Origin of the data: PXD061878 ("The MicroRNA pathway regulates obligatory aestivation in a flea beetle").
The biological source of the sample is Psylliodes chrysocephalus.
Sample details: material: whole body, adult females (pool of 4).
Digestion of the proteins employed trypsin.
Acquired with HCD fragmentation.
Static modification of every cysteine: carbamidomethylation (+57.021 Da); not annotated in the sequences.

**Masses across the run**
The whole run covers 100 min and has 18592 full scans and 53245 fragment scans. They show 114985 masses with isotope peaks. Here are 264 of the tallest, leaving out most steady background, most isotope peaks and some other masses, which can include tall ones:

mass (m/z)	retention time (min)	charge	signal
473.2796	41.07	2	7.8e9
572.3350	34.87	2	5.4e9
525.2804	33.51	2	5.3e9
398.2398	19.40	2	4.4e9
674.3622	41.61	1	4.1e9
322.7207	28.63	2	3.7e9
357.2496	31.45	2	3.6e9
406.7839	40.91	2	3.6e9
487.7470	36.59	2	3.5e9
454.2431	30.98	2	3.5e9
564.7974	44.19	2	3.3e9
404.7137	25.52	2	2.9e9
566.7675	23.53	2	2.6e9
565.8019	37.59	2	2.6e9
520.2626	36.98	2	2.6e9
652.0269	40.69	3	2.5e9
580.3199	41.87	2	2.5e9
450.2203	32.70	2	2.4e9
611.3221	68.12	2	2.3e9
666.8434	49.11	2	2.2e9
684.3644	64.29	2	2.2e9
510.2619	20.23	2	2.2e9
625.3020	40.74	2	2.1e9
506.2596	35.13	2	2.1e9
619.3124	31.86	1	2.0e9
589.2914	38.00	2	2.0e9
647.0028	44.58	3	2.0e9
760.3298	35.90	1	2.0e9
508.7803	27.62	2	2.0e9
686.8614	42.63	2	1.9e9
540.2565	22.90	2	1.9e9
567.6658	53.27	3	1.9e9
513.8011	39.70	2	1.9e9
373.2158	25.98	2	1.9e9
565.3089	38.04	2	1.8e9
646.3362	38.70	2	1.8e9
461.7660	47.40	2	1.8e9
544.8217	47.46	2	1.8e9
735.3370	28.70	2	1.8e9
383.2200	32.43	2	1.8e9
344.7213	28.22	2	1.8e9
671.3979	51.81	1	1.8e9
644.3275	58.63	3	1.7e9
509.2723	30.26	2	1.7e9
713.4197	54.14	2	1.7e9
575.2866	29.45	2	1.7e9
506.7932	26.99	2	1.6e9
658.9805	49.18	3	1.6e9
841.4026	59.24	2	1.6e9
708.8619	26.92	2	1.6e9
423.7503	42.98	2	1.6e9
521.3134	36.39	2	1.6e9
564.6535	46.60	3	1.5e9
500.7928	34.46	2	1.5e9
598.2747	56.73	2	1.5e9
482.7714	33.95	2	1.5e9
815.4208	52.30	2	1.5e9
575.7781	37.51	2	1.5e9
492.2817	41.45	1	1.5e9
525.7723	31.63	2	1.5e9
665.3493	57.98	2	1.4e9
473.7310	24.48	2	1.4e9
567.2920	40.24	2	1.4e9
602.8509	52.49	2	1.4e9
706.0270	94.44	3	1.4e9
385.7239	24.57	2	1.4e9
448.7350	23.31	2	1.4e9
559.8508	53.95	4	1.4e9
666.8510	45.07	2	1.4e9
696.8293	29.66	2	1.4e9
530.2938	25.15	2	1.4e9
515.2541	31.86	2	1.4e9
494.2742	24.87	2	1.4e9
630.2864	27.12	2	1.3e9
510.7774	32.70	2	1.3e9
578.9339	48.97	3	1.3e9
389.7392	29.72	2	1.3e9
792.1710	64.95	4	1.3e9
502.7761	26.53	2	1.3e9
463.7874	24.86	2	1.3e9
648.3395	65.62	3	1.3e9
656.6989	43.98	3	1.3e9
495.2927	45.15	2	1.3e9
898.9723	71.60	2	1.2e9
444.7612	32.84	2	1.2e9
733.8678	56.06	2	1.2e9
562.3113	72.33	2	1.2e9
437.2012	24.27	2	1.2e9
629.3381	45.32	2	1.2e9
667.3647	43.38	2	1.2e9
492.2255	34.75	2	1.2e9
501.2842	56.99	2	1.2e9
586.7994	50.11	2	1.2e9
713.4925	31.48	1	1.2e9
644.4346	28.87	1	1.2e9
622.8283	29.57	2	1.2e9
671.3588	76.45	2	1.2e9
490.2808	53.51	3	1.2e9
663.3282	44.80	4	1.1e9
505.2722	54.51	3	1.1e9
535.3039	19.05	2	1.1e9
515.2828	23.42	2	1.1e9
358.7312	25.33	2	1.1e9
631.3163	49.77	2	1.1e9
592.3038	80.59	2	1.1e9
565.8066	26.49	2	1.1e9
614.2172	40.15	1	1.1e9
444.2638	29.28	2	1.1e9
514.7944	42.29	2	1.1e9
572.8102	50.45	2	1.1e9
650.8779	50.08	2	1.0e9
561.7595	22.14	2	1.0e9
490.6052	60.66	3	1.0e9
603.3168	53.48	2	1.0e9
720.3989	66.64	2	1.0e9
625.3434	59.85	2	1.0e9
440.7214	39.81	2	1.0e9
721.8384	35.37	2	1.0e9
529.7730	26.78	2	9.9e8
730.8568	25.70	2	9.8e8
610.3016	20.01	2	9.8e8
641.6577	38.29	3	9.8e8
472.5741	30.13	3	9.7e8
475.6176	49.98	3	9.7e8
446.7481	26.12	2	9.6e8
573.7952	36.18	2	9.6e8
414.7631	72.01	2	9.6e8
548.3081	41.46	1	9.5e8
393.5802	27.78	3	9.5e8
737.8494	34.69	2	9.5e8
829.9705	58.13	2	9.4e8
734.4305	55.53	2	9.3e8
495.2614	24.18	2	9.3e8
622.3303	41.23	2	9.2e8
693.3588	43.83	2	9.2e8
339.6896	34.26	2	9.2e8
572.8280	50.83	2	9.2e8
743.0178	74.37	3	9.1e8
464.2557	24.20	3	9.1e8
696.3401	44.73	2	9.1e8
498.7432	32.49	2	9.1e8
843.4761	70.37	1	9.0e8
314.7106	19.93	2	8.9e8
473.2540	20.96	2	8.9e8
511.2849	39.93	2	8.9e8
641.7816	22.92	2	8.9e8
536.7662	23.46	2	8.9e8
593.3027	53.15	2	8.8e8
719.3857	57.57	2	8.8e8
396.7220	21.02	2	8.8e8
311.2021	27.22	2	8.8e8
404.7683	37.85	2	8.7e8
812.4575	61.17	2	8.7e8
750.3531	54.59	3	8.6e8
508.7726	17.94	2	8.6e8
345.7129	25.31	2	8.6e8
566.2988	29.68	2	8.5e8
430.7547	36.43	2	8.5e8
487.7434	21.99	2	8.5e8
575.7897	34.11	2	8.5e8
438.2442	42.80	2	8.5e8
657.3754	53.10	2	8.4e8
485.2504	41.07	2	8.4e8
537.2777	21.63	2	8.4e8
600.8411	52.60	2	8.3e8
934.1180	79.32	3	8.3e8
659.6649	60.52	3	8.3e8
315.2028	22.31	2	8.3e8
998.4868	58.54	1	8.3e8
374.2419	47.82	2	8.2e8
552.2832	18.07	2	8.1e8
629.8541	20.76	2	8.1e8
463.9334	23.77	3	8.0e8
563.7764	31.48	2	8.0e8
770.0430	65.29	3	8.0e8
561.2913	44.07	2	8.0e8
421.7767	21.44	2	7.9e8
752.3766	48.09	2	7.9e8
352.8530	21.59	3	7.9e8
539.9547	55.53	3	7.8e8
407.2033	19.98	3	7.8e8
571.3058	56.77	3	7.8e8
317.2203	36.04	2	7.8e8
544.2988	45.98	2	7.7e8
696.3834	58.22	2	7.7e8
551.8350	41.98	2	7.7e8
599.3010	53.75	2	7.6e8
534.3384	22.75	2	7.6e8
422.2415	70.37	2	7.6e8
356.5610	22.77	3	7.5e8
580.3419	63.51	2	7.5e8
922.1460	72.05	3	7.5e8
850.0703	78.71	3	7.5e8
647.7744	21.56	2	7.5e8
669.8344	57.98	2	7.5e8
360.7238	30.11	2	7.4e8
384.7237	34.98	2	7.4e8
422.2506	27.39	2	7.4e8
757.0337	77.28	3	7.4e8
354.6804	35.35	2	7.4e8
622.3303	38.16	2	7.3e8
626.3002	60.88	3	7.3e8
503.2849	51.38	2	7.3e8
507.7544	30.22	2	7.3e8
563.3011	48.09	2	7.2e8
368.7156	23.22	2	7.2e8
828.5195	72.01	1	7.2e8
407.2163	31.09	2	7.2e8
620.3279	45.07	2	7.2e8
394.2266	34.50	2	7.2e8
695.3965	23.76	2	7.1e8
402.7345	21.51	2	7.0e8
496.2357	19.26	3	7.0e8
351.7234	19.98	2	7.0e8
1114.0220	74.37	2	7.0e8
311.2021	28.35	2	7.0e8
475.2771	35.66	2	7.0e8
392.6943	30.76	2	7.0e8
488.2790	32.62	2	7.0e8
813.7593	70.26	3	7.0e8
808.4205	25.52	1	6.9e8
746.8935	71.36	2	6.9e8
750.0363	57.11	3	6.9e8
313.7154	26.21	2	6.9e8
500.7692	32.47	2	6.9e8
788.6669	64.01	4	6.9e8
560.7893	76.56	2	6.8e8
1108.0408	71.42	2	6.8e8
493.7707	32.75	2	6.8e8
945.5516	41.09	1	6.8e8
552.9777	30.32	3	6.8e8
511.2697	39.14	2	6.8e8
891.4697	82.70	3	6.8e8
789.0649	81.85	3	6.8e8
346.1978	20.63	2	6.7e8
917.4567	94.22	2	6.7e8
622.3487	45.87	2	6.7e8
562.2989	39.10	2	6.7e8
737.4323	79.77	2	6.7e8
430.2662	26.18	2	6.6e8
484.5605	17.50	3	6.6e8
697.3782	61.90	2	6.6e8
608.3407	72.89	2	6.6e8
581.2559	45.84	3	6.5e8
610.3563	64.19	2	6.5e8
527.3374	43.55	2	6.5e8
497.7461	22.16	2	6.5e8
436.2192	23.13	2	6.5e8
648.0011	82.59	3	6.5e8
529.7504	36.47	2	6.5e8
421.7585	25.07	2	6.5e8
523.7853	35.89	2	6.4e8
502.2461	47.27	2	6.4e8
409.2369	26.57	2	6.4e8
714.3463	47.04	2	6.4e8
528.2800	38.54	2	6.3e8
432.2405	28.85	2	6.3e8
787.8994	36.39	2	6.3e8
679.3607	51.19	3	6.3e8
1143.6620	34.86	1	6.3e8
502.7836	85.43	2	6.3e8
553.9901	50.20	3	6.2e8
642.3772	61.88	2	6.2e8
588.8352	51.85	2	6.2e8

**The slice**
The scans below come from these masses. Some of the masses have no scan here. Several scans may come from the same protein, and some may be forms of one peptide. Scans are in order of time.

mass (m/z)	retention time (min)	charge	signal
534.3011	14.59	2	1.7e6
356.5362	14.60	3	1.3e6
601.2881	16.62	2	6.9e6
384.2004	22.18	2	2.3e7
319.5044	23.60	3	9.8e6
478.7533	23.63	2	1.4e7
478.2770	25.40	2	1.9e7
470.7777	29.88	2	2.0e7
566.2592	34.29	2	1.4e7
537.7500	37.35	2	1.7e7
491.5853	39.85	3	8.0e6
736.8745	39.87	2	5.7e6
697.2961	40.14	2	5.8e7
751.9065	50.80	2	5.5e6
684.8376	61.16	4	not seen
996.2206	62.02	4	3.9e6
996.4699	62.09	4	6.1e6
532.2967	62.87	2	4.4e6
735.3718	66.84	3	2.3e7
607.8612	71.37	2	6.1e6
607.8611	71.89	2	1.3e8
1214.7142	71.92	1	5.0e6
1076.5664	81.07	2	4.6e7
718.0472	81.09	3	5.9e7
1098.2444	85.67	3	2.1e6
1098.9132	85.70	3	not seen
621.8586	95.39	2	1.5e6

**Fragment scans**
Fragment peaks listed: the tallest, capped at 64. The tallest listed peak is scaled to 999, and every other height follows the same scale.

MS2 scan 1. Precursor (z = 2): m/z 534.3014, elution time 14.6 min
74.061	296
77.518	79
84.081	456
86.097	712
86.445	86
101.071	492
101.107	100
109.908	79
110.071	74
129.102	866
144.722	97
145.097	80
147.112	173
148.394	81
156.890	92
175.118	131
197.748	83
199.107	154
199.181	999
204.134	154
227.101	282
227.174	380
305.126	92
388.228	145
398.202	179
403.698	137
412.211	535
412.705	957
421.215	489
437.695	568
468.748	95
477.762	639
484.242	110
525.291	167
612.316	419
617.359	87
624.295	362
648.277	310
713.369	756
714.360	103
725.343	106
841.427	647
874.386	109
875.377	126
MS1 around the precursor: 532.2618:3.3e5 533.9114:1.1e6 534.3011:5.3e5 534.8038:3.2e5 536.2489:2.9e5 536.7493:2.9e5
Interpreted peaks: 74.06 immonium T; 86.10 immonium L/I; 101.07 immonium Q; 110.07 immonium H; 175.12 y1; 199.18 a2; 227.17 b2; 388.23 y4; 412.21 y8-H2O^2; 412.71 y8-NH3^2; 421.22 y8^2; 468.75 y9-H2O^2; 477.76 y9^2; 525.29 y5; 612.32 y6; 713.37 y7; 841.43 y8
Peptide: LLQTSHAAAR (prob. 99%)

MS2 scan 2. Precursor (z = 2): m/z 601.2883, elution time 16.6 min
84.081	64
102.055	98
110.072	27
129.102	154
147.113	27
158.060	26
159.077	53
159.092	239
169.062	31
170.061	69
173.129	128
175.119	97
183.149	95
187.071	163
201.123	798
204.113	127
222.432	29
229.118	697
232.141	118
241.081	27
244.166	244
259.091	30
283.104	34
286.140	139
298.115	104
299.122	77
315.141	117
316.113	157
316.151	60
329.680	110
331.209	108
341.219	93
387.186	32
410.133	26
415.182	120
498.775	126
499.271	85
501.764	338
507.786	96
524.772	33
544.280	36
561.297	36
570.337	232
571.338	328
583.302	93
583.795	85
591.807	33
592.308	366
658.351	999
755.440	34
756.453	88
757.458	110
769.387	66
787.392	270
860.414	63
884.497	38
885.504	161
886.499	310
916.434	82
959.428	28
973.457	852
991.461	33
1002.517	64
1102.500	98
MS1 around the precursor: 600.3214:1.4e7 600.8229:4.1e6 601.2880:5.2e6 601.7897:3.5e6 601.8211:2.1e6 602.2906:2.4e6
Interpreted peaks: 102.06 immonium E; 159.08 int. EG-CO; 169.06 int. EG-H2O; 175.12 y1; 187.07 int. EG; 201.12 a2; 229.12 b2; 232.14 y2; 241.08 int. EE-H2O; 259.09 int. EE; 286.14 b3; 316.11 int. EGE; 329.68 y6^2; 331.21 y3; 387.19 a4; 415.18 b4; 561.30 y5; 658.35 y6; 769.39 y7-H2O; 787.39 y7; 916.43 y8; 973.46 y9; 1102.50 y10
Peptide: VEGEEPTEVGR (prob. 99%)

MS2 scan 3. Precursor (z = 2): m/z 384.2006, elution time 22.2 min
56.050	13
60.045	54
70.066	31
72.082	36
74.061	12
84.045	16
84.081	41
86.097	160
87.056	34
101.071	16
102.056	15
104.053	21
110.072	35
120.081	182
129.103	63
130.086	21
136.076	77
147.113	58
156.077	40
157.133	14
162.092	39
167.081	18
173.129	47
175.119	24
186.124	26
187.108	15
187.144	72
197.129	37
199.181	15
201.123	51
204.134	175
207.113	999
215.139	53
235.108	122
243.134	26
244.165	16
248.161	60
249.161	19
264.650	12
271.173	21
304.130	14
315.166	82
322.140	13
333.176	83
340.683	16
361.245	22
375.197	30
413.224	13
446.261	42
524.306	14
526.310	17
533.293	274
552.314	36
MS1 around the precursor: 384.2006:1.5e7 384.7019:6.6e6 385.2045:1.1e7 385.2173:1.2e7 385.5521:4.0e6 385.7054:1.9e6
Interpreted peaks: 60.05 a1; 84.05 immonium E-H2O; 84.08 immonium K-NH3; 86.10 immonium L/I; 102.06 immonium E; 120.08 immonium F; 129.10 y1-H2O; 130.09 y1-NH3; 147.11 y1; 173.13 int. SL-CO; 186.12 y2-H2O; 187.11 y2-NH3; 201.12 int. SL; 204.13 y2; 207.11 a2; 215.14 int. LE-CO; 235.11 b2; 243.13 int. LE; 304.13 b3-H2O; 315.17 y3-H2O; 322.14 b3; 333.18 y3; 340.68 y6^2; 375.20 prec-H2O^2; 446.26 y4; 533.29 y5
Peptide: SFSLEGK (prob. 99%)

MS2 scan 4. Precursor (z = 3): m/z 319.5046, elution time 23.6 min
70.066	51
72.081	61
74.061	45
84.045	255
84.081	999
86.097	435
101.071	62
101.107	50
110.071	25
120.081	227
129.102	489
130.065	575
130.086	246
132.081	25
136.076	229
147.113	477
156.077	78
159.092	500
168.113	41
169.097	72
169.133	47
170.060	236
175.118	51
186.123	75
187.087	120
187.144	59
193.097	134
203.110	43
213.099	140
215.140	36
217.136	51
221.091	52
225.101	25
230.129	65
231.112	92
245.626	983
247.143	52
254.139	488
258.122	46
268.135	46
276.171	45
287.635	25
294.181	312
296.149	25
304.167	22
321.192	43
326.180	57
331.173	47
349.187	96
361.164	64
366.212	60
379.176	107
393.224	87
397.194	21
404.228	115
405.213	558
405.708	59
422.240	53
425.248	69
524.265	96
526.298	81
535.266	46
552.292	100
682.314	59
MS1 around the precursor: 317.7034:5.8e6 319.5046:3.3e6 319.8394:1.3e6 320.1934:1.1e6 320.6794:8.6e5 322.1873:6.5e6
Interpreted peaks: 74.06 y1^2; 84.05 immonium Q-NH3; 84.08 immonium K-NH3; 101.07 immonium Q; 101.11 a1; 120.08 immonium F; 129.10 y1-H2O; 130.09 y1-NH3; 136.08 immonium Y; 147.11 y1; 159.09 immonium W; 168.11 b2-H2O; 169.10 b2-NH3; 186.12 b2; 203.11 y3-NH3^2; 268.14 b4^2; 276.17 y2-H2O; 294.18 y2; 296.15 y4-NH3^2; 321.19 a3; 331.17 b3-H2O; 349.19 b3; 404.23 y3-H2O; 405.21 y3-NH3; 422.24 y3; 535.27 b4
Peptide: KGYWQFK (prob. 99%)

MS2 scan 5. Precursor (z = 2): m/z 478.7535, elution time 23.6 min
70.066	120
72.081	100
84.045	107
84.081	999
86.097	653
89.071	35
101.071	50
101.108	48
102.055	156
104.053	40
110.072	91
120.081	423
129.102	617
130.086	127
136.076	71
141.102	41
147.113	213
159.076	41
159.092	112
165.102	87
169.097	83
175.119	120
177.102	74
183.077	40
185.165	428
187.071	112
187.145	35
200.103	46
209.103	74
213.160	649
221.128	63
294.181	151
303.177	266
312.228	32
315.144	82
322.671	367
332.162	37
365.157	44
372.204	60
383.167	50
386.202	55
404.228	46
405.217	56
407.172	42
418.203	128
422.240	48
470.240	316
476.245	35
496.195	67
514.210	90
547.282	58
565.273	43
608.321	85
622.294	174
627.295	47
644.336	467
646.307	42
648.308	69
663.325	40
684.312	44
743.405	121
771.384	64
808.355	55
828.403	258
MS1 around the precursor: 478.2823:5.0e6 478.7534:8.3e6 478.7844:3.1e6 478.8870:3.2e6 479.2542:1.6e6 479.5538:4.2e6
The same neutral mass as scan 4, in a different charge state and at about the same time. The peaks in common include that scan's y1, y2 and y3.
Interpreted peaks: 84.05 immonium Q-NH3; 84.08 immonium K-NH3; 101.07 immonium Q; 101.11 a1; 120.08 immonium F; 129.10 y1-H2O; 130.09 y1-NH3; 136.08 immonium Y; 147.11 y1; 159.09 immonium W; 169.10 b2-NH3; 294.18 y2; 404.23 y3-H2O; 405.22 y3-NH3; 407.17 int. GYW; 422.24 y3; 470.24 prec-NH3^2; 608.32 y4; 663.33 b5; 771.38 y5; 828.40 y6
Peptide: KGYWQFK (prob. 99%)

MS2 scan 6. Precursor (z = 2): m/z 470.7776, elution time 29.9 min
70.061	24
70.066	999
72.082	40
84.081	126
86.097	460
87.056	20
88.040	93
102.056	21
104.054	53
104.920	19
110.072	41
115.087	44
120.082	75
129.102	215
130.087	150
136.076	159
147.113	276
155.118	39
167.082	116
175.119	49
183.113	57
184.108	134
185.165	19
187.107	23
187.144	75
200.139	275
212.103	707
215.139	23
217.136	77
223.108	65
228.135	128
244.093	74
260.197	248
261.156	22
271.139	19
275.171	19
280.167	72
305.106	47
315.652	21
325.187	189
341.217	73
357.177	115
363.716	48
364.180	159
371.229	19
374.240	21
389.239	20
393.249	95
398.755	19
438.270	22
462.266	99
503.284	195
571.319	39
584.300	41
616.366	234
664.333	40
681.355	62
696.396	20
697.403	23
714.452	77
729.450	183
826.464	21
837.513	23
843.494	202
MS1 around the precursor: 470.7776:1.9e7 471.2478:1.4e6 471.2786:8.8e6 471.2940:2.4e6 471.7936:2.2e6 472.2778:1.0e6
Interpreted peaks: 70.07 immonium P; 84.08 immonium K-NH3; 86.10 immonium L/I; 87.06 immonium N; 102.06 immonium E; 129.10 y1-H2O; 130.09 y1-NH3; 147.11 y1; 184.11 a2; 200.14 int. NI-CO; 212.10 b2; 228.14 int. NI; 244.09 int. NE; 260.20 y2; 325.19 b3; 341.22 int. NII; 357.18 int. INE; 371.23 y3-H2O; 389.24 y3; 438.27 b4; 462.27 prec-NH3^2; 503.28 y4; 616.37 y5; 664.33 b6-NH3; 681.36 b6; 729.45 y6; 826.46 y7-NH3; 843.49 y7
Peptide: PNIINEIK (prob. 99%)

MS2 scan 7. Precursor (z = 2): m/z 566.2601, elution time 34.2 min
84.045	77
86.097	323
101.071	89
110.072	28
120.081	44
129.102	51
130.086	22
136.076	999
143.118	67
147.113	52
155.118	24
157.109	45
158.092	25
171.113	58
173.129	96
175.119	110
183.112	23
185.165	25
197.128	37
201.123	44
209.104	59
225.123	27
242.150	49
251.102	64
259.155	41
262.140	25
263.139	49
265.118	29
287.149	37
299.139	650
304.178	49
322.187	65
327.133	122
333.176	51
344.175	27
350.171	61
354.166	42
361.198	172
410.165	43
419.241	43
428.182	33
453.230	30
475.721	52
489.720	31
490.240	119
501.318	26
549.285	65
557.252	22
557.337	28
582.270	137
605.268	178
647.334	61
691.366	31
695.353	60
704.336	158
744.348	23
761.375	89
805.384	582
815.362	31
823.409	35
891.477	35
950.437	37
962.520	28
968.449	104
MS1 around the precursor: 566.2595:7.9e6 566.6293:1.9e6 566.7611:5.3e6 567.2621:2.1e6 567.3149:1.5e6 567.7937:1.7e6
Interpreted peaks: 84.05 immonium E-H2O; 136.08 immonium Y; 157.11 y1-H2O; 158.09 y1-NH3; 173.13 int. TV-CO; 175.12 y1; 183.11 int. TV-H2O; 201.12 int. TV; 265.12 int. YT; 299.14 a2; 327.13 b2; 344.18 y2-NH3; 361.20 y2; 428.18 b3; 475.72 y7-H2O^2; 490.24 y3; 557.25 prec-H2O^2; 605.27 y4; 704.34 y5; 805.38 y6; 950.44 y7-H2O; 968.45 y7
Peptide: YYTVDEWR (prob. 99%)

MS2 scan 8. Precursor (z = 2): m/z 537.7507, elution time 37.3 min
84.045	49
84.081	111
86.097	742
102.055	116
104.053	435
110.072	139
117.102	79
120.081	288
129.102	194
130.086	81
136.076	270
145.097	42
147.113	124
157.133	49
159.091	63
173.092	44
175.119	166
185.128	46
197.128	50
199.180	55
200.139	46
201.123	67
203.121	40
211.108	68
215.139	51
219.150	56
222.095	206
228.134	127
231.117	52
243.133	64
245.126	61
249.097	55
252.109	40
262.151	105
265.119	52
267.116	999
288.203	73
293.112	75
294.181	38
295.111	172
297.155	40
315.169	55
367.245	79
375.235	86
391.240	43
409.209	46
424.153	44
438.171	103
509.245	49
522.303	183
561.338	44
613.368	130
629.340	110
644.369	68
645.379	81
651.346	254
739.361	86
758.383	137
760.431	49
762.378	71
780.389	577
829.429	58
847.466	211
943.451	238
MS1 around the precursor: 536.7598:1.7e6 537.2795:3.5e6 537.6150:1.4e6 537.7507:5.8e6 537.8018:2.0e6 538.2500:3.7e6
Interpreted peaks: 84.05 immonium E-H2O; 86.10 immonium L/I; 102.06 immonium E; 104.05 immonium M; 120.08 immonium F; 136.08 immonium Y; 175.12 y1; 201.12 int. LS; 245.13 y2-NH3; 262.15 y2; 265.12 int. YE-CO; 267.12 a2; 293.11 int. YE; 295.11 b2; 375.24 y3; 424.15 b3; 522.30 y4; 651.35 y5; 762.38 y6-H2O; 780.39 y6; 943.45 y7
Peptide: MYEEFLSR (prob. 99%)

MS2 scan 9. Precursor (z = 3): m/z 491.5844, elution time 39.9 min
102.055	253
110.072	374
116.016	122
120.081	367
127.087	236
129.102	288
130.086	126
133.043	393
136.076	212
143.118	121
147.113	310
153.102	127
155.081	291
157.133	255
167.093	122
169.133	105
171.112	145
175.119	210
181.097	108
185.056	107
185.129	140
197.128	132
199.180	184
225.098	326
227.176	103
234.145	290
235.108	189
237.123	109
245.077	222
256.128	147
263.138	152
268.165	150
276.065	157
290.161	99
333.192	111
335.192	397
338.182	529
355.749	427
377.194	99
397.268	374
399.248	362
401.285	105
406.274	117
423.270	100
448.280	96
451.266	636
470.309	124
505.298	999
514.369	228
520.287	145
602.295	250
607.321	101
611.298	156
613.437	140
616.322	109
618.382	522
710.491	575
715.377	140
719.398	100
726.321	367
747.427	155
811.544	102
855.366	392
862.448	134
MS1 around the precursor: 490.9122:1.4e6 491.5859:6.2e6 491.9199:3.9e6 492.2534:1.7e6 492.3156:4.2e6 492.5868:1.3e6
Interpreted peaks: 102.06 immonium E; 110.07 immonium H; 129.10 y1-H2O; 130.09 y1-NH3; 133.04 immonium C(cam); 143.12 int. LG-CO; 147.11 y1; 171.11 int. LG; 199.18 int. LL-CO; 225.10 b2; 227.18 int. LL; 234.15 y2; 245.08 int. DE; 276.07 int. CD; 335.19 y3; 338.18 b3; 423.27 a4; 448.28 y4; 451.27 b4; 505.30 y5; 611.30 b5; 616.32 y11-NH3^2; 618.38 y6; 726.32 b6; 747.43 y7; 855.37 b7; 862.45 y8
Peptide: HSLLCDELGLTSK (prob. 99%)

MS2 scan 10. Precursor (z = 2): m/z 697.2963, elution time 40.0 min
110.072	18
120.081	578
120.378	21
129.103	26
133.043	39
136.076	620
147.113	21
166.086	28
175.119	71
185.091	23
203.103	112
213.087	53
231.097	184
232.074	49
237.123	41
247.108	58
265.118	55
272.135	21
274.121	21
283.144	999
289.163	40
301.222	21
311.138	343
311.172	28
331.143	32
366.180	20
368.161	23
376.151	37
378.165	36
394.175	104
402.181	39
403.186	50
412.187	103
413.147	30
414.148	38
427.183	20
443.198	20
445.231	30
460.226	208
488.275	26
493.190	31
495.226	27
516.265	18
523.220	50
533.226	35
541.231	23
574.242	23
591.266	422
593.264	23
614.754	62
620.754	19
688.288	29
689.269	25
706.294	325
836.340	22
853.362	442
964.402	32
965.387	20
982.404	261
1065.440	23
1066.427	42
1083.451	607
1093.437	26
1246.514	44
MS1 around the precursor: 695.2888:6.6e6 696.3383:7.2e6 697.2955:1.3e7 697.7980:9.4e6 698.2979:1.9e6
Interpreted peaks: 120.08 immonium F; 136.08 immonium Y; 175.12 y1; 203.10 int. TE-CO; 213.09 int. TE-H2O; 231.10 int. TE; 237.12 int. YT-CO; 247.11 int. YT-H2O; 265.12 int. YT; 272.14 y2-NH3; 283.14 a2; 289.16 y2; 311.14 b2; 378.17 int. TEF; 394.18 b3-H2O; 412.19 b3; 427.18 y7^2; 443.20 y4-NH3; 460.23 y4; 493.19 int. TEFD; 523.22 b4-H2O; 533.23 y9-H2O^2; 541.23 b4; 574.24 y5-NH3; 591.27 y5; 614.75 y10-H2O^2; 689.27 y6-NH3; 706.29 y6; 836.34 y7-NH3; 853.36 y7; 964.40 y8-H2O; 982.40 y8; 1065.44 y9-H2O; 1066.43 y9-NH3; 1083.45 y9; 1246.51 y10
Peptide: FYTEFDMGNNR (prob. 99%)

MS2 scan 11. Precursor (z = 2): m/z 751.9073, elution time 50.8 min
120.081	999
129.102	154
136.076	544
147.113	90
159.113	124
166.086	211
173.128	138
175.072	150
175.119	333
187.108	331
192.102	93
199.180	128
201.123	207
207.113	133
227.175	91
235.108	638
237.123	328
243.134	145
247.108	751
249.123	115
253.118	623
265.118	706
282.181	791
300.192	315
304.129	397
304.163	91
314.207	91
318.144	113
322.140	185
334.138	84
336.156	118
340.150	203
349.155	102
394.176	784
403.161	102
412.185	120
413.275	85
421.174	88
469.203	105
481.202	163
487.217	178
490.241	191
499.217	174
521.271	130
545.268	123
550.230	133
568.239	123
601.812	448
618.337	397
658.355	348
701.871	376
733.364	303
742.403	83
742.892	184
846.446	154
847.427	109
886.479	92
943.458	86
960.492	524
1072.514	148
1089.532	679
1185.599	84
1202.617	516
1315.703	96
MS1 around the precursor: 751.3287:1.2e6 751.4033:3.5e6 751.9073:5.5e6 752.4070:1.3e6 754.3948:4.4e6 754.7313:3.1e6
Interpreted peaks: 159.11 a2; 173.13 int. SI-CO; 175.12 y1; 187.11 b2; 199.18 int. IL-CO; 201.12 int. SI; 227.18 int. IL; 243.13 int. LE; 282.18 b3-H2O; 300.19 b3; 304.16 y2; 314.21 int. SIL; 413.28 b4; 490.24 y3; 545.27 y8^2; 601.81 y9^2; 618.34 y4; 658.36 y10^2; 701.87 y11^2; 733.36 y5; 742.40 prec-H2O^2; 742.89 prec-NH3^2; 846.45 y6; 943.46 y7-NH3; 960.49 y7; 1072.51 y8-NH3; 1089.53 y8; 1185.60 y9-NH3; 1202.62 y9; 1315.70 y10
Peptide: VSILENLDKWER selected as M+1 (prob. 99%)

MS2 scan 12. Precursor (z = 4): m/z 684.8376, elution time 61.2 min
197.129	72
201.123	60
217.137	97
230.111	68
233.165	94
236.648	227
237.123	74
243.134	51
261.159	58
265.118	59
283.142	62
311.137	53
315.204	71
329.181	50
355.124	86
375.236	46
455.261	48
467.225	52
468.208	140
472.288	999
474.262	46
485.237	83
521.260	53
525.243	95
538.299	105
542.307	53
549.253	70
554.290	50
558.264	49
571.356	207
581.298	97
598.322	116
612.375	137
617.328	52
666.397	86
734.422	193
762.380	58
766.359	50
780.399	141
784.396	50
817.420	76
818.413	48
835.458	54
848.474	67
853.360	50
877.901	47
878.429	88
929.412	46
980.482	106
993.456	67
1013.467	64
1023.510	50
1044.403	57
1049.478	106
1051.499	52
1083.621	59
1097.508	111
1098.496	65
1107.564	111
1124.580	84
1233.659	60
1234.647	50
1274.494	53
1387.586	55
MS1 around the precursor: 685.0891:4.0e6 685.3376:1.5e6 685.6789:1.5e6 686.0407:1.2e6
Interpreted peaks: 197.13 int. VP; 201.12 int. VT; 236.65 y4^2; 237.12 int. TY-CO; 243.13 int. EL; 265.12 int. TY; 355.12 b4-NH3; 375.24 y3; 455.26 y4-NH3; 467.23 b5-H2O; 468.21 b5-NH3; 472.29 y4; 485.24 b5; 571.36 y5; 581.30 b6-NH3; 598.32 b6; 734.42 y6; 762.38 y13-H2O^2; 835.46 y7; 877.90 b18^2; 993.46 b20-NH3^2; 1013.47 y19^2
Peptide: QGGELILGGSDPAHYSGDFTYVPVTR (prob. 90%)

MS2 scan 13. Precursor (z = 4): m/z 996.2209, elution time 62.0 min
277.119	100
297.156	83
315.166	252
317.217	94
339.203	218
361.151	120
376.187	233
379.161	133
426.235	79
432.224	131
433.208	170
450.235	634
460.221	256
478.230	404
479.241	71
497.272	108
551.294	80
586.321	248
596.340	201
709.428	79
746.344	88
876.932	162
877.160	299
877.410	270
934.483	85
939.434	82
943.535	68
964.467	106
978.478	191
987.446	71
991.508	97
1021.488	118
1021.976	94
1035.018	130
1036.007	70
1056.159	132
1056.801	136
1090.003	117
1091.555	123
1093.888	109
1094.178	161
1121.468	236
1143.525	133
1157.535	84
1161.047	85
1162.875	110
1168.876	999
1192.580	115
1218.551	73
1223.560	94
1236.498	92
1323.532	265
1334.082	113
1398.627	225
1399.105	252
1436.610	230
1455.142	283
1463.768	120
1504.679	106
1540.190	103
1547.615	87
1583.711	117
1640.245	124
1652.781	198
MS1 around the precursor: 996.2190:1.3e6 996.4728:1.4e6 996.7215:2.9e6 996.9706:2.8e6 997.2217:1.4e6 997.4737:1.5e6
Interpreted peaks: 297.16 b4-H2O; 315.17 b4; 317.22 y3; 339.20 int. PQL; 426.24 int. PQLS; 450.24 a5; 460.22 b5-H2O; 478.23 b5; 497.27 int. PQLSA; 586.32 y6; 596.34 int. PQLSAV; 746.34 y7; 1021.49 y20^2; 1056.16 y31^3; 1090.00 y21^2; 1121.47 y11; 1161.05 y23^2; 1168.88 y34^3; 1218.55 y24^2; 1236.50 y12; 1323.53 y13; 1334.08 y26^2; 1398.63 y27^2; 1436.61 y14; 1455.14 y28^2; 1504.68 y29^2; 1540.19 y30^2; 1583.71 y31^2; 1640.25 y32^2
Peptide: TGVGYPQLSAVIECADAAHGLQGHIISDGGCTCPGDVAK (prob. 99%)

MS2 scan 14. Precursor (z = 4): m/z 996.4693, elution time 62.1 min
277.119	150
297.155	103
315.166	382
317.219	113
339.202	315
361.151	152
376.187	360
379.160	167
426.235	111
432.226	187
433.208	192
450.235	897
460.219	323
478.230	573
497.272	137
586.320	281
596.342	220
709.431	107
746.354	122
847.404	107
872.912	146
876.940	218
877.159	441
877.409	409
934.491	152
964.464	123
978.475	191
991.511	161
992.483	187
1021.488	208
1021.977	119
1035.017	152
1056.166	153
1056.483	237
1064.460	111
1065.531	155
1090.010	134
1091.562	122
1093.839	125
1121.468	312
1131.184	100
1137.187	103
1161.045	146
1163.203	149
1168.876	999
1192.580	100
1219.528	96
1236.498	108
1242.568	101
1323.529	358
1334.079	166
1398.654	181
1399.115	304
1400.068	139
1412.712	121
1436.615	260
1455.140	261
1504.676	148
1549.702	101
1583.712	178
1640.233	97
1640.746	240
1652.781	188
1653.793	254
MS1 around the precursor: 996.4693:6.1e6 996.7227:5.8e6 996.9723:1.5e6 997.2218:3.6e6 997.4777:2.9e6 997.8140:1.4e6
Interpreted peaks: 297.16 b4-H2O; 315.17 b4; 317.22 y3; 339.20 int. PQL; 426.24 int. PQLS; 450.24 a5; 460.22 b5-H2O; 478.23 b5; 497.27 int. PQLSA; 586.32 y6; 596.34 int. PQLSAV; 746.35 y7; 847.40 y8; 992.48 b30^3; 1021.49 y20^2; 1056.17 y31^3; 1064.46 y10; 1090.01 y21^2; 1093.84 y32^3; 1121.47 y11; 1161.05 y23^2; 1168.88 y34^3; 1236.50 y12; 1323.53 y13; 1334.08 y26^2; 1436.62 y14; 1455.14 y28^2; 1504.68 y29^2; 1549.70 y15; 1583.71 y31^2; 1640.23 y32^2; 1640.75 y32^2 isotope
Peptide: TGVGYPQLSAVIECADAAHGLQGHIISDGGCTCPGDVAK selected as M+1 (prob. 98%)

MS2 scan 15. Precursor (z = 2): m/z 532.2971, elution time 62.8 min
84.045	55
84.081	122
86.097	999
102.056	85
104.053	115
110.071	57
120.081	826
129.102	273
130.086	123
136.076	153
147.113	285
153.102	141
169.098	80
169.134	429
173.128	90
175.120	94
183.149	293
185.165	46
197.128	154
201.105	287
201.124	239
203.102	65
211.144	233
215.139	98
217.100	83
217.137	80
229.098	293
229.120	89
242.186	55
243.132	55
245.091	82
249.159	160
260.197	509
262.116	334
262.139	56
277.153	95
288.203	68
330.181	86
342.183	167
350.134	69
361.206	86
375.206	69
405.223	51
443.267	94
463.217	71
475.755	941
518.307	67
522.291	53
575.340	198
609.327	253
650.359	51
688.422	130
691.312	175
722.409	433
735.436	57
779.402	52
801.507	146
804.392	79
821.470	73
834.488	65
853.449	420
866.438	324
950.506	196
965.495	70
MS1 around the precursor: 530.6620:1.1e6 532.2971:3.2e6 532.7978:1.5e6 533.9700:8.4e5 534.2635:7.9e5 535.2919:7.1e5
Interpreted peaks: 84.08 immonium K-NH3; 86.10 immonium L/I; 104.05 immonium M; 120.08 immonium F; 129.10 y1-H2O; 130.09 y1-NH3; 147.11 y1; 173.13 int. IS-CO; 183.15 a2; 201.12 int. IS; 211.14 b2; 229.12 int. DL; 242.19 y2-H2O; 260.20 y2; 342.18 b3; 350.13 int. SFD; 463.22 int. ISFD; 475.76 y8^2; 522.29 y4; 609.33 y5; 691.31 int. PMISFD; 722.41 y6; 804.39 b7; 853.45 y7; 950.51 y8
Peptide: LPMISFDLK (prob. 99%)

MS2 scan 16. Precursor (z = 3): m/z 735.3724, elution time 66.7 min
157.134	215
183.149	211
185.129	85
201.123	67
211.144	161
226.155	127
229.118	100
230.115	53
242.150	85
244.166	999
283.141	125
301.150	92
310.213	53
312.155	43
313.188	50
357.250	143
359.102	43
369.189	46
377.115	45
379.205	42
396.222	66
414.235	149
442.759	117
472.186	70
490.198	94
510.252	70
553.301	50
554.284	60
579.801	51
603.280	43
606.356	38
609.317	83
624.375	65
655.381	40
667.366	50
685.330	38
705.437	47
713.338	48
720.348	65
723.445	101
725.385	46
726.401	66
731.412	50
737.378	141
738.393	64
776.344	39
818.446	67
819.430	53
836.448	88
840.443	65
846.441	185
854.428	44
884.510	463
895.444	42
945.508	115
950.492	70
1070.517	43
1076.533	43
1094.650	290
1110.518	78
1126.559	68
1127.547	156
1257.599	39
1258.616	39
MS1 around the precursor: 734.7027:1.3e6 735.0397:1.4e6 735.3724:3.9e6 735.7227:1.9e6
Interpreted peaks: 157.13 a2; 185.13 b2; 226.16 y2-H2O; 230.12 int. GAT; 242.15 b3; 244.17 y2; 310.21 int. PIV; 313.19 b4; 357.25 y3; 359.10 int. DCT-H2O; 377.12 int. DCT; 396.22 b5-H2O; 414.24 b5; 490.20 int. DCTL; 553.30 int. PIVGGE; 606.36 b7-H2O; 624.38 b7; 705.44 b8-H2O; 723.45 b8; 731.41 y6; 846.44 y7; 945.51 y8; 1126.56 b12; 1257.60 b13
Peptide: AIGATPIVGGECMVDCTLIPK selected as M+2 (prob. 99%)

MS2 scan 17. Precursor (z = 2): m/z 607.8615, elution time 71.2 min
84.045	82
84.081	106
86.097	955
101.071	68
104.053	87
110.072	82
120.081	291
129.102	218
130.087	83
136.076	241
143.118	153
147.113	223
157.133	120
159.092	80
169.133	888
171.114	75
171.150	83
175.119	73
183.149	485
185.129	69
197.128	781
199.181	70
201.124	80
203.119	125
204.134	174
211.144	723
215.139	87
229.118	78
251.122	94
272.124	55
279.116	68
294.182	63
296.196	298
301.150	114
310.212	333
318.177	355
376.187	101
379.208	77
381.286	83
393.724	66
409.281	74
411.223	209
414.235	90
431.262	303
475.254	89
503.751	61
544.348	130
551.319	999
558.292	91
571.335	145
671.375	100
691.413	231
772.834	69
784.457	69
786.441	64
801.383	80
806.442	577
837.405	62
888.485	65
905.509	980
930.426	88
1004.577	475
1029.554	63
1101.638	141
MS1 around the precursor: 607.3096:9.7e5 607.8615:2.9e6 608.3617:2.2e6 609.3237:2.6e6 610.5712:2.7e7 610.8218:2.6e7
Interpreted peaks: 84.08 immonium K-NH3; 86.10 immonium L/I; 120.08 immonium F; 129.10 y1-H2O; 130.09 y1-NH3; 147.11 y1; 169.13 int. PV-CO; 183.15 a2; 197.13 int. PV; 204.13 y2; 211.14 b2; 296.20 int. PVV; 301.15 y3-NH3; 310.21 b3; 318.18 y3; 376.19 int. DFI; 381.29 a4; 409.28 b4; 411.22 int. PVVD; 414.24 y4-NH3; 431.26 y4; 475.25 int. VDFI; 544.35 y5; 551.32 y10^2; 558.29 int. PVVDF; 671.38 b6; 691.41 y6; 784.46 b7; 806.44 y7; 888.49 y8-NH3; 905.51 y8; 1004.58 y9; 1101.64 y10
Peptide: LPVVDFILNGK (prob. 99%)

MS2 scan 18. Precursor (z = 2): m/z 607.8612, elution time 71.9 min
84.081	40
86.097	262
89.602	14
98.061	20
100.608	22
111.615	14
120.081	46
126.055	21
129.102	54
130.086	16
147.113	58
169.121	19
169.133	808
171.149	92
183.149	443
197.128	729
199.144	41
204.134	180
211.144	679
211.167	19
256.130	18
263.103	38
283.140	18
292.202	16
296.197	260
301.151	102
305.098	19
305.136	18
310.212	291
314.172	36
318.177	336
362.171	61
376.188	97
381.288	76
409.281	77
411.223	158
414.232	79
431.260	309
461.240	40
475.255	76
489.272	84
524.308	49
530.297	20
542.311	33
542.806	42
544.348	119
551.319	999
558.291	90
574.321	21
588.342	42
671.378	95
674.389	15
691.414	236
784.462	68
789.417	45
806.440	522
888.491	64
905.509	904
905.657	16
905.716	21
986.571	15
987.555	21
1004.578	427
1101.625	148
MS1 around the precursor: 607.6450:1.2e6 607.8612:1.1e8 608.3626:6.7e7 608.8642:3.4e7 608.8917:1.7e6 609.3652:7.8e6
The same precursor as scan 17. Recurring here: that scan's y4, y5, y6, y7, y8, y9, y10 and y10^2.
Interpreted peaks: 84.08 immonium K-NH3; 86.10 immonium L/I; 120.08 immonium F; 129.10 y1-H2O; 130.09 y1-NH3; 147.11 y1; 169.13 int. PV-CO; 171.15 int. VV-CO; 183.15 a2; 197.13 int. PV; 199.14 int. VV; 204.13 y2; 211.14 b2; 263.10 int. DF; 292.20 b3-H2O; 296.20 int. PVV; 301.15 y3-NH3; 310.21 b3; 314.17 int. VVD; 318.18 y3; 362.17 int. VDF; 376.19 int. DFI; 381.29 a4; 409.28 b4; 411.22 int. PVVD; 414.23 y4-NH3; 431.26 y4; 461.24 int. VVDF; 475.26 int. VDFI; 489.27 int. DFIL; 524.31 b5; 542.31 y10-H2O^2; 542.81 y10-NH3^2; 544.35 y5; 551.32 y10^2; 558.29 int. PVVDF; 671.38 b6; 674.39 y6-NH3; 691.41 y6; 784.46 b7; 789.42 y7-NH3; 806.44 y7; 905.51 y8; 986.57 y9-H2O; 987.56 y9-NH3; 1004.58 y9; 1101.63 y10
Peptide: LPVVDFILNGK (prob. 99%)

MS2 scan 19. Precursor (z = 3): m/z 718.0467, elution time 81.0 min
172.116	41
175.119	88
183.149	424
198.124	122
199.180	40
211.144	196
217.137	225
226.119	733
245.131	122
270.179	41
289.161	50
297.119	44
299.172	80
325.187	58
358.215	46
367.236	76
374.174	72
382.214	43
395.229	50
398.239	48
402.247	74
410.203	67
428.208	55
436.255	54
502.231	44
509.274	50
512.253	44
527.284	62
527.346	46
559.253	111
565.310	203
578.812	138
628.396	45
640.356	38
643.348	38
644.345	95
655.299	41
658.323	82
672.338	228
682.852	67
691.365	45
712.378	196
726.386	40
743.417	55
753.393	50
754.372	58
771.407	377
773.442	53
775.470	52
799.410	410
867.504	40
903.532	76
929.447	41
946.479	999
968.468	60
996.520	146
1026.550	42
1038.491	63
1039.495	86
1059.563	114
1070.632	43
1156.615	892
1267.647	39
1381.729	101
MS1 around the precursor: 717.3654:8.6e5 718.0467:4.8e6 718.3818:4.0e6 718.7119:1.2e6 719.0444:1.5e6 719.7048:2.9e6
Interpreted peaks: 175.12 y1; 183.15 int. PI-CO; 198.12 int. PQ-CO; 211.14 int. PI; 217.14 a2; 226.12 int. PQ; 245.13 b2; 270.18 int. GLV; 289.16 y2; 299.17 int. QGL; 325.19 int. VPQ; 358.22 int. PIF; 367.24 int. GLVP; 374.17 b3; 398.24 int. QGLV; 402.25 y3; 436.26 int. PQPI; 502.23 b4; 559.25 b5; 565.31 y4; 578.81 y9^2; 644.35 a6; 672.34 b6; 682.85 y11-NH3^2; 691.37 y11^2; 712.38 y5; 743.42 a7; 753.39 b7-H2O; 771.41 b7; 799.41 y6; 929.45 y7-NH3; 946.48 y7; 996.52 b9; 1059.56 y8; 1156.62 y9; 1267.65 y10-NH3; 1381.73 y11
Peptide: MIEQGLVPQPIFSFYLNR (prob. 99%)

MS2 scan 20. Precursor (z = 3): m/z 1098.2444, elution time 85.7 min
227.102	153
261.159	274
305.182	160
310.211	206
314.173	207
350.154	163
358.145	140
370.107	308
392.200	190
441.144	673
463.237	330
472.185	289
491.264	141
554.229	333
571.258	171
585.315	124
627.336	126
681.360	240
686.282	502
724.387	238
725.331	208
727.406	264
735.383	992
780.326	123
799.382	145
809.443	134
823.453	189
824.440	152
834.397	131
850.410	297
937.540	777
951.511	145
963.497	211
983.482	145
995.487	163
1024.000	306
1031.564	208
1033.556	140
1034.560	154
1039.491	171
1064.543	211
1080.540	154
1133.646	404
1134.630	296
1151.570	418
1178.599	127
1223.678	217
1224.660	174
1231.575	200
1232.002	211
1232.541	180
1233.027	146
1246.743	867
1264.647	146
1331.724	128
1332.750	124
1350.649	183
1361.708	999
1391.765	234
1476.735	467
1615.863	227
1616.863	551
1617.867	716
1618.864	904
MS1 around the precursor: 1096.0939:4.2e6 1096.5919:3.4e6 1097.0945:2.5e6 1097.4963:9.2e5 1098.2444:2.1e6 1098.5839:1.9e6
Interpreted peaks: 227.10 int. PE; 305.18 y3; 310.21 int. IPV; 358.15 int. PEM; 472.19 int. PEMN; 491.26 y4; 571.26 int. PEMNV; 627.34 int. PLSTLD; 681.36 y12^2; 686.28 int. PEMNVD; 727.41 b6; 735.38 y6; 824.44 b7; 850.41 y7; 937.54 b8; 963.50 y8; 1024.00 y18^2; 1064.54 y9; 1080.54 y19^2; 1133.65 b10; 1151.57 y10; 1178.60 y21^2; 1246.74 b11; 1264.65 y11; 1361.71 y12; 1476.74 y13
Peptide: VKEEIQPIPVIPEMNVDPLSTLDPFWASK (prob. 99%)

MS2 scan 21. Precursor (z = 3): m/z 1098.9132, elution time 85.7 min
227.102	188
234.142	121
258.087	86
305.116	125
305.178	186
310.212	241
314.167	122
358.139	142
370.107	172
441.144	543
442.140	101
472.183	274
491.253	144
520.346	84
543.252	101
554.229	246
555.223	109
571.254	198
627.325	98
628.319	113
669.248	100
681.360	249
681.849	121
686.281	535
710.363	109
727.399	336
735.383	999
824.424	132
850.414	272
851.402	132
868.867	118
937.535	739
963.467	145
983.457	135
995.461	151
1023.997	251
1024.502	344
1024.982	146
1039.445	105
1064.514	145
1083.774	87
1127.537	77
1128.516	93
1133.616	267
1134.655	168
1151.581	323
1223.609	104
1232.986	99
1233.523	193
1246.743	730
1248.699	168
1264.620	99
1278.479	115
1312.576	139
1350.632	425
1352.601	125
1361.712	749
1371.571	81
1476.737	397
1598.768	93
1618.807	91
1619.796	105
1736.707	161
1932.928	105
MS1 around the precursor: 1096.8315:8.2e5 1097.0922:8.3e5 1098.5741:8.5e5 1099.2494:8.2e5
Interpreted peaks: 227.10 int. PE; 234.14 y2; 310.21 int. IPV; 472.18 int. PEMN; 520.35 int. PIPVI; 571.25 int. PEMNV; 681.36 y12^2; 686.28 int. PEMNVD; 727.40 b6; 735.38 y6; 850.41 y7; 937.54 b8; 1024.00 y18^2; 1024.50 y18^2 isotope; 1151.58 y10; 1246.74 b11; 1361.71 y12; 1476.74 y13
Peptide: VKEEIQPIPVIPEMNVDPLSTLDPFWASK selected as M+2 (prob. 90%)

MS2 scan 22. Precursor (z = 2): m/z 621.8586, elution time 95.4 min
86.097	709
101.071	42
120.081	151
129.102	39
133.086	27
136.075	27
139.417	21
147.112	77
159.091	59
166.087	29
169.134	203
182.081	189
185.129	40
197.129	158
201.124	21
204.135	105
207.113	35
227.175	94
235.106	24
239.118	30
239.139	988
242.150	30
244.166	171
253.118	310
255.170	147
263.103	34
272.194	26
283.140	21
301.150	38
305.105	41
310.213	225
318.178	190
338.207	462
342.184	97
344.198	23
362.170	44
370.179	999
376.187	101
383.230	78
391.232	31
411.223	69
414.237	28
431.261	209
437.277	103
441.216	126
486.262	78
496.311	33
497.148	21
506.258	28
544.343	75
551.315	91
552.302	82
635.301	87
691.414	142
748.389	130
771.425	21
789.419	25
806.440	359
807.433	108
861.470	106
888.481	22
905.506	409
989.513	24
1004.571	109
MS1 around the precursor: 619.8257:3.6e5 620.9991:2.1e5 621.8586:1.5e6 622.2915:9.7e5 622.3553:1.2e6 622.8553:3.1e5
Relative to scan 17, the neutral mass is about 27.99 Da heavier. Recurring here: scan 17's y3, y4, y5, y6, y7, y8, y9 and y10^2. Moved by the same mass: that scan's b2 to 239.14, b3 to 338.21, b4 to 437.28.
Interpreted peaks: 86.10 immonium L/I; 120.08 immonium F; 129.10 y1-H2O; 147.11 y1; 169.13 int. PV-CO; 197.13 int. PV; 204.14 y2; 227.18 int. IL; 235.11 int. DF-CO; 239.14 b2; 263.10 int. DF; 301.15 y3-NH3; 310.21 a3; 318.18 y3; 338.21 b3; 362.17 int. VDF; 376.19 int. DFI; 411.22 int. PVVD; 414.24 y4-NH3; 431.26 y4; 437.28 b4; 544.34 y5; 551.32 y10^2; 552.30 b5; 691.41 y6; 789.42 y7-NH3; 806.44 y7; 888.48 y8-NH3; 905.51 y8; 1004.57 y9
Peptide: [Formyl]-LPVVDFILNGK (prob. 90%)

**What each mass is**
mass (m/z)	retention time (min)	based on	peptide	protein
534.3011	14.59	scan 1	LLQTSHAAAR	Uncharacterized protein (A0A9P0GMM2)
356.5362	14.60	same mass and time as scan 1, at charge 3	LLQTSHAAAR	Uncharacterized protein (A0A9P0GMM2)
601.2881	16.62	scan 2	VEGEEPTEVGR	Cyclic nucleotide-binding domain-containing protein (A0A9P0D6M5)
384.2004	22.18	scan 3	SFSLEGK	Peptidase A1 domain-containing protein (A0A9P0CCU8)
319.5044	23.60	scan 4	KGYWQFK	Peptidase A1 domain-containing protein (A0A9P0CCU8)
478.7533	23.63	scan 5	KGYWQFK	Peptidase A1 domain-containing protein (A0A9P0CCU8)
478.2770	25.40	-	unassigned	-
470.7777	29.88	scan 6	PNIINEIK	GMP reductase (A0A9P0GF75)
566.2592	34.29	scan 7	YYTVDEWR	GMP reductase (A0A9P0GF75)
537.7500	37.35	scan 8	MYEEFLSR	Cyclic nucleotide-binding domain-containing protein (A0A9P0D6M5)
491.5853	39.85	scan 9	HSLLCDELGLTSK	Uncharacterized protein (A0A9P0GMM2)
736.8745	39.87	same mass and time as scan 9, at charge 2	HSLLCDELGLTSK	Uncharacterized protein (A0A9P0GMM2)
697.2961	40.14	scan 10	FYTEFDMGNNR	Peptidase A1 domain-containing protein (A0A9P0CCU8)
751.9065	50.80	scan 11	VSILENLDKWER selected as M+1	Cyclic nucleotide-binding domain-containing protein (A0A9P0D6M5)
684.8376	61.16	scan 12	QGGELILGGSDPAHYSGDFTYVPVTR	Peptidase A1 domain-containing protein (A0A9P0CCU8)
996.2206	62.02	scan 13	TGVGYPQLSAVIECADAAHGLQGHIISDGGCTCPGDVAK	GMP reductase (A0A9P0GF75)
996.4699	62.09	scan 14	TGVGYPQLSAVIECADAAHGLQGHIISDGGCTCPGDVAK selected as M+1	GMP reductase (A0A9P0GF75)
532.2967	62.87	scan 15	LPMISFDLK	Tyrosine-protein phosphatase non-receptor type 23 (A0A9P0GFG3)
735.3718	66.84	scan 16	AIGATPIVGGECMVDCTLIPK selected as M+2	Peptidase A1 domain-containing protein (A0A9P0CCU8)
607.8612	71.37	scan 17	LPVVDFILNGK	Peptidase A1 domain-containing protein (A0A9P0CCU8)
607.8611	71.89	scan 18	LPVVDFILNGK	Peptidase A1 domain-containing protein (A0A9P0CCU8)
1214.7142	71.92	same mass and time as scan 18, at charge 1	LPVVDFILNGK	Peptidase A1 domain-containing protein (A0A9P0CCU8)
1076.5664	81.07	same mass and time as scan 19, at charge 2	MIEQGLVPQPIFSFYLNR	Peptidase A1 domain-containing protein (A0A9P0CCU8)
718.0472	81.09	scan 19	MIEQGLVPQPIFSFYLNR	Peptidase A1 domain-containing protein (A0A9P0CCU8)
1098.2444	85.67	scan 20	VKEEIQPIPVIPEMNVDPLSTLDPFWASK	Tyrosine-protein phosphatase non-receptor type 23 (A0A9P0GFG3)
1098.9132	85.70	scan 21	VKEEIQPIPVIPEMNVDPLSTLDPFWASK selected as M+2	Tyrosine-protein phosphatase non-receptor type 23 (A0A9P0GFG3)
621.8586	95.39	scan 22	[Formyl]-LPVVDFILNGK	Peptidase A1 domain-containing protein (A0A9P0CCU8)

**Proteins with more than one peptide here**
- Scans 1 and 9: 2 peptides of Uncharacterized protein (PSYICH_LOCUS15105, A0A9P0GMM2). These scans cover residues 48-70 of its 115 residues.
- Scans 2, 8 and 11: 3 peptides of Cyclic nucleotide-binding domain-containing protein (PSYICH_LOCUS13090, A0A9P0D6M5). These scans cover residues 236-255 and 298-308 of its 372 residues.
- Scans 3, 4, 5, 10, 12, 16, 17, 18, 19 and 22: 7 peptides of Peptidase A1 domain-containing protein (PSYICH_LOCUS2317, A0A9P0CCU8). These scans cover residues 194-211, 217-249, 289-327 and 368-378 of its 385 residues.
- Scans 6, 7, 13 and 14: 3 peptides of GMP reductase (PSYICH_LOCUS10874, A0A9P0GF75). These scans cover residues 2-9, 79-86 and 192-230 of its 345 residues.
- Scans 15, 20 and 21: 2 peptides of Tyrosine-protein phosphatase non-receptor type 23 (PSYICH_LOCUS8391, A0A9P0GFG3). These scans cover residues 7-15 and 1606-1634 of its 1635 residues.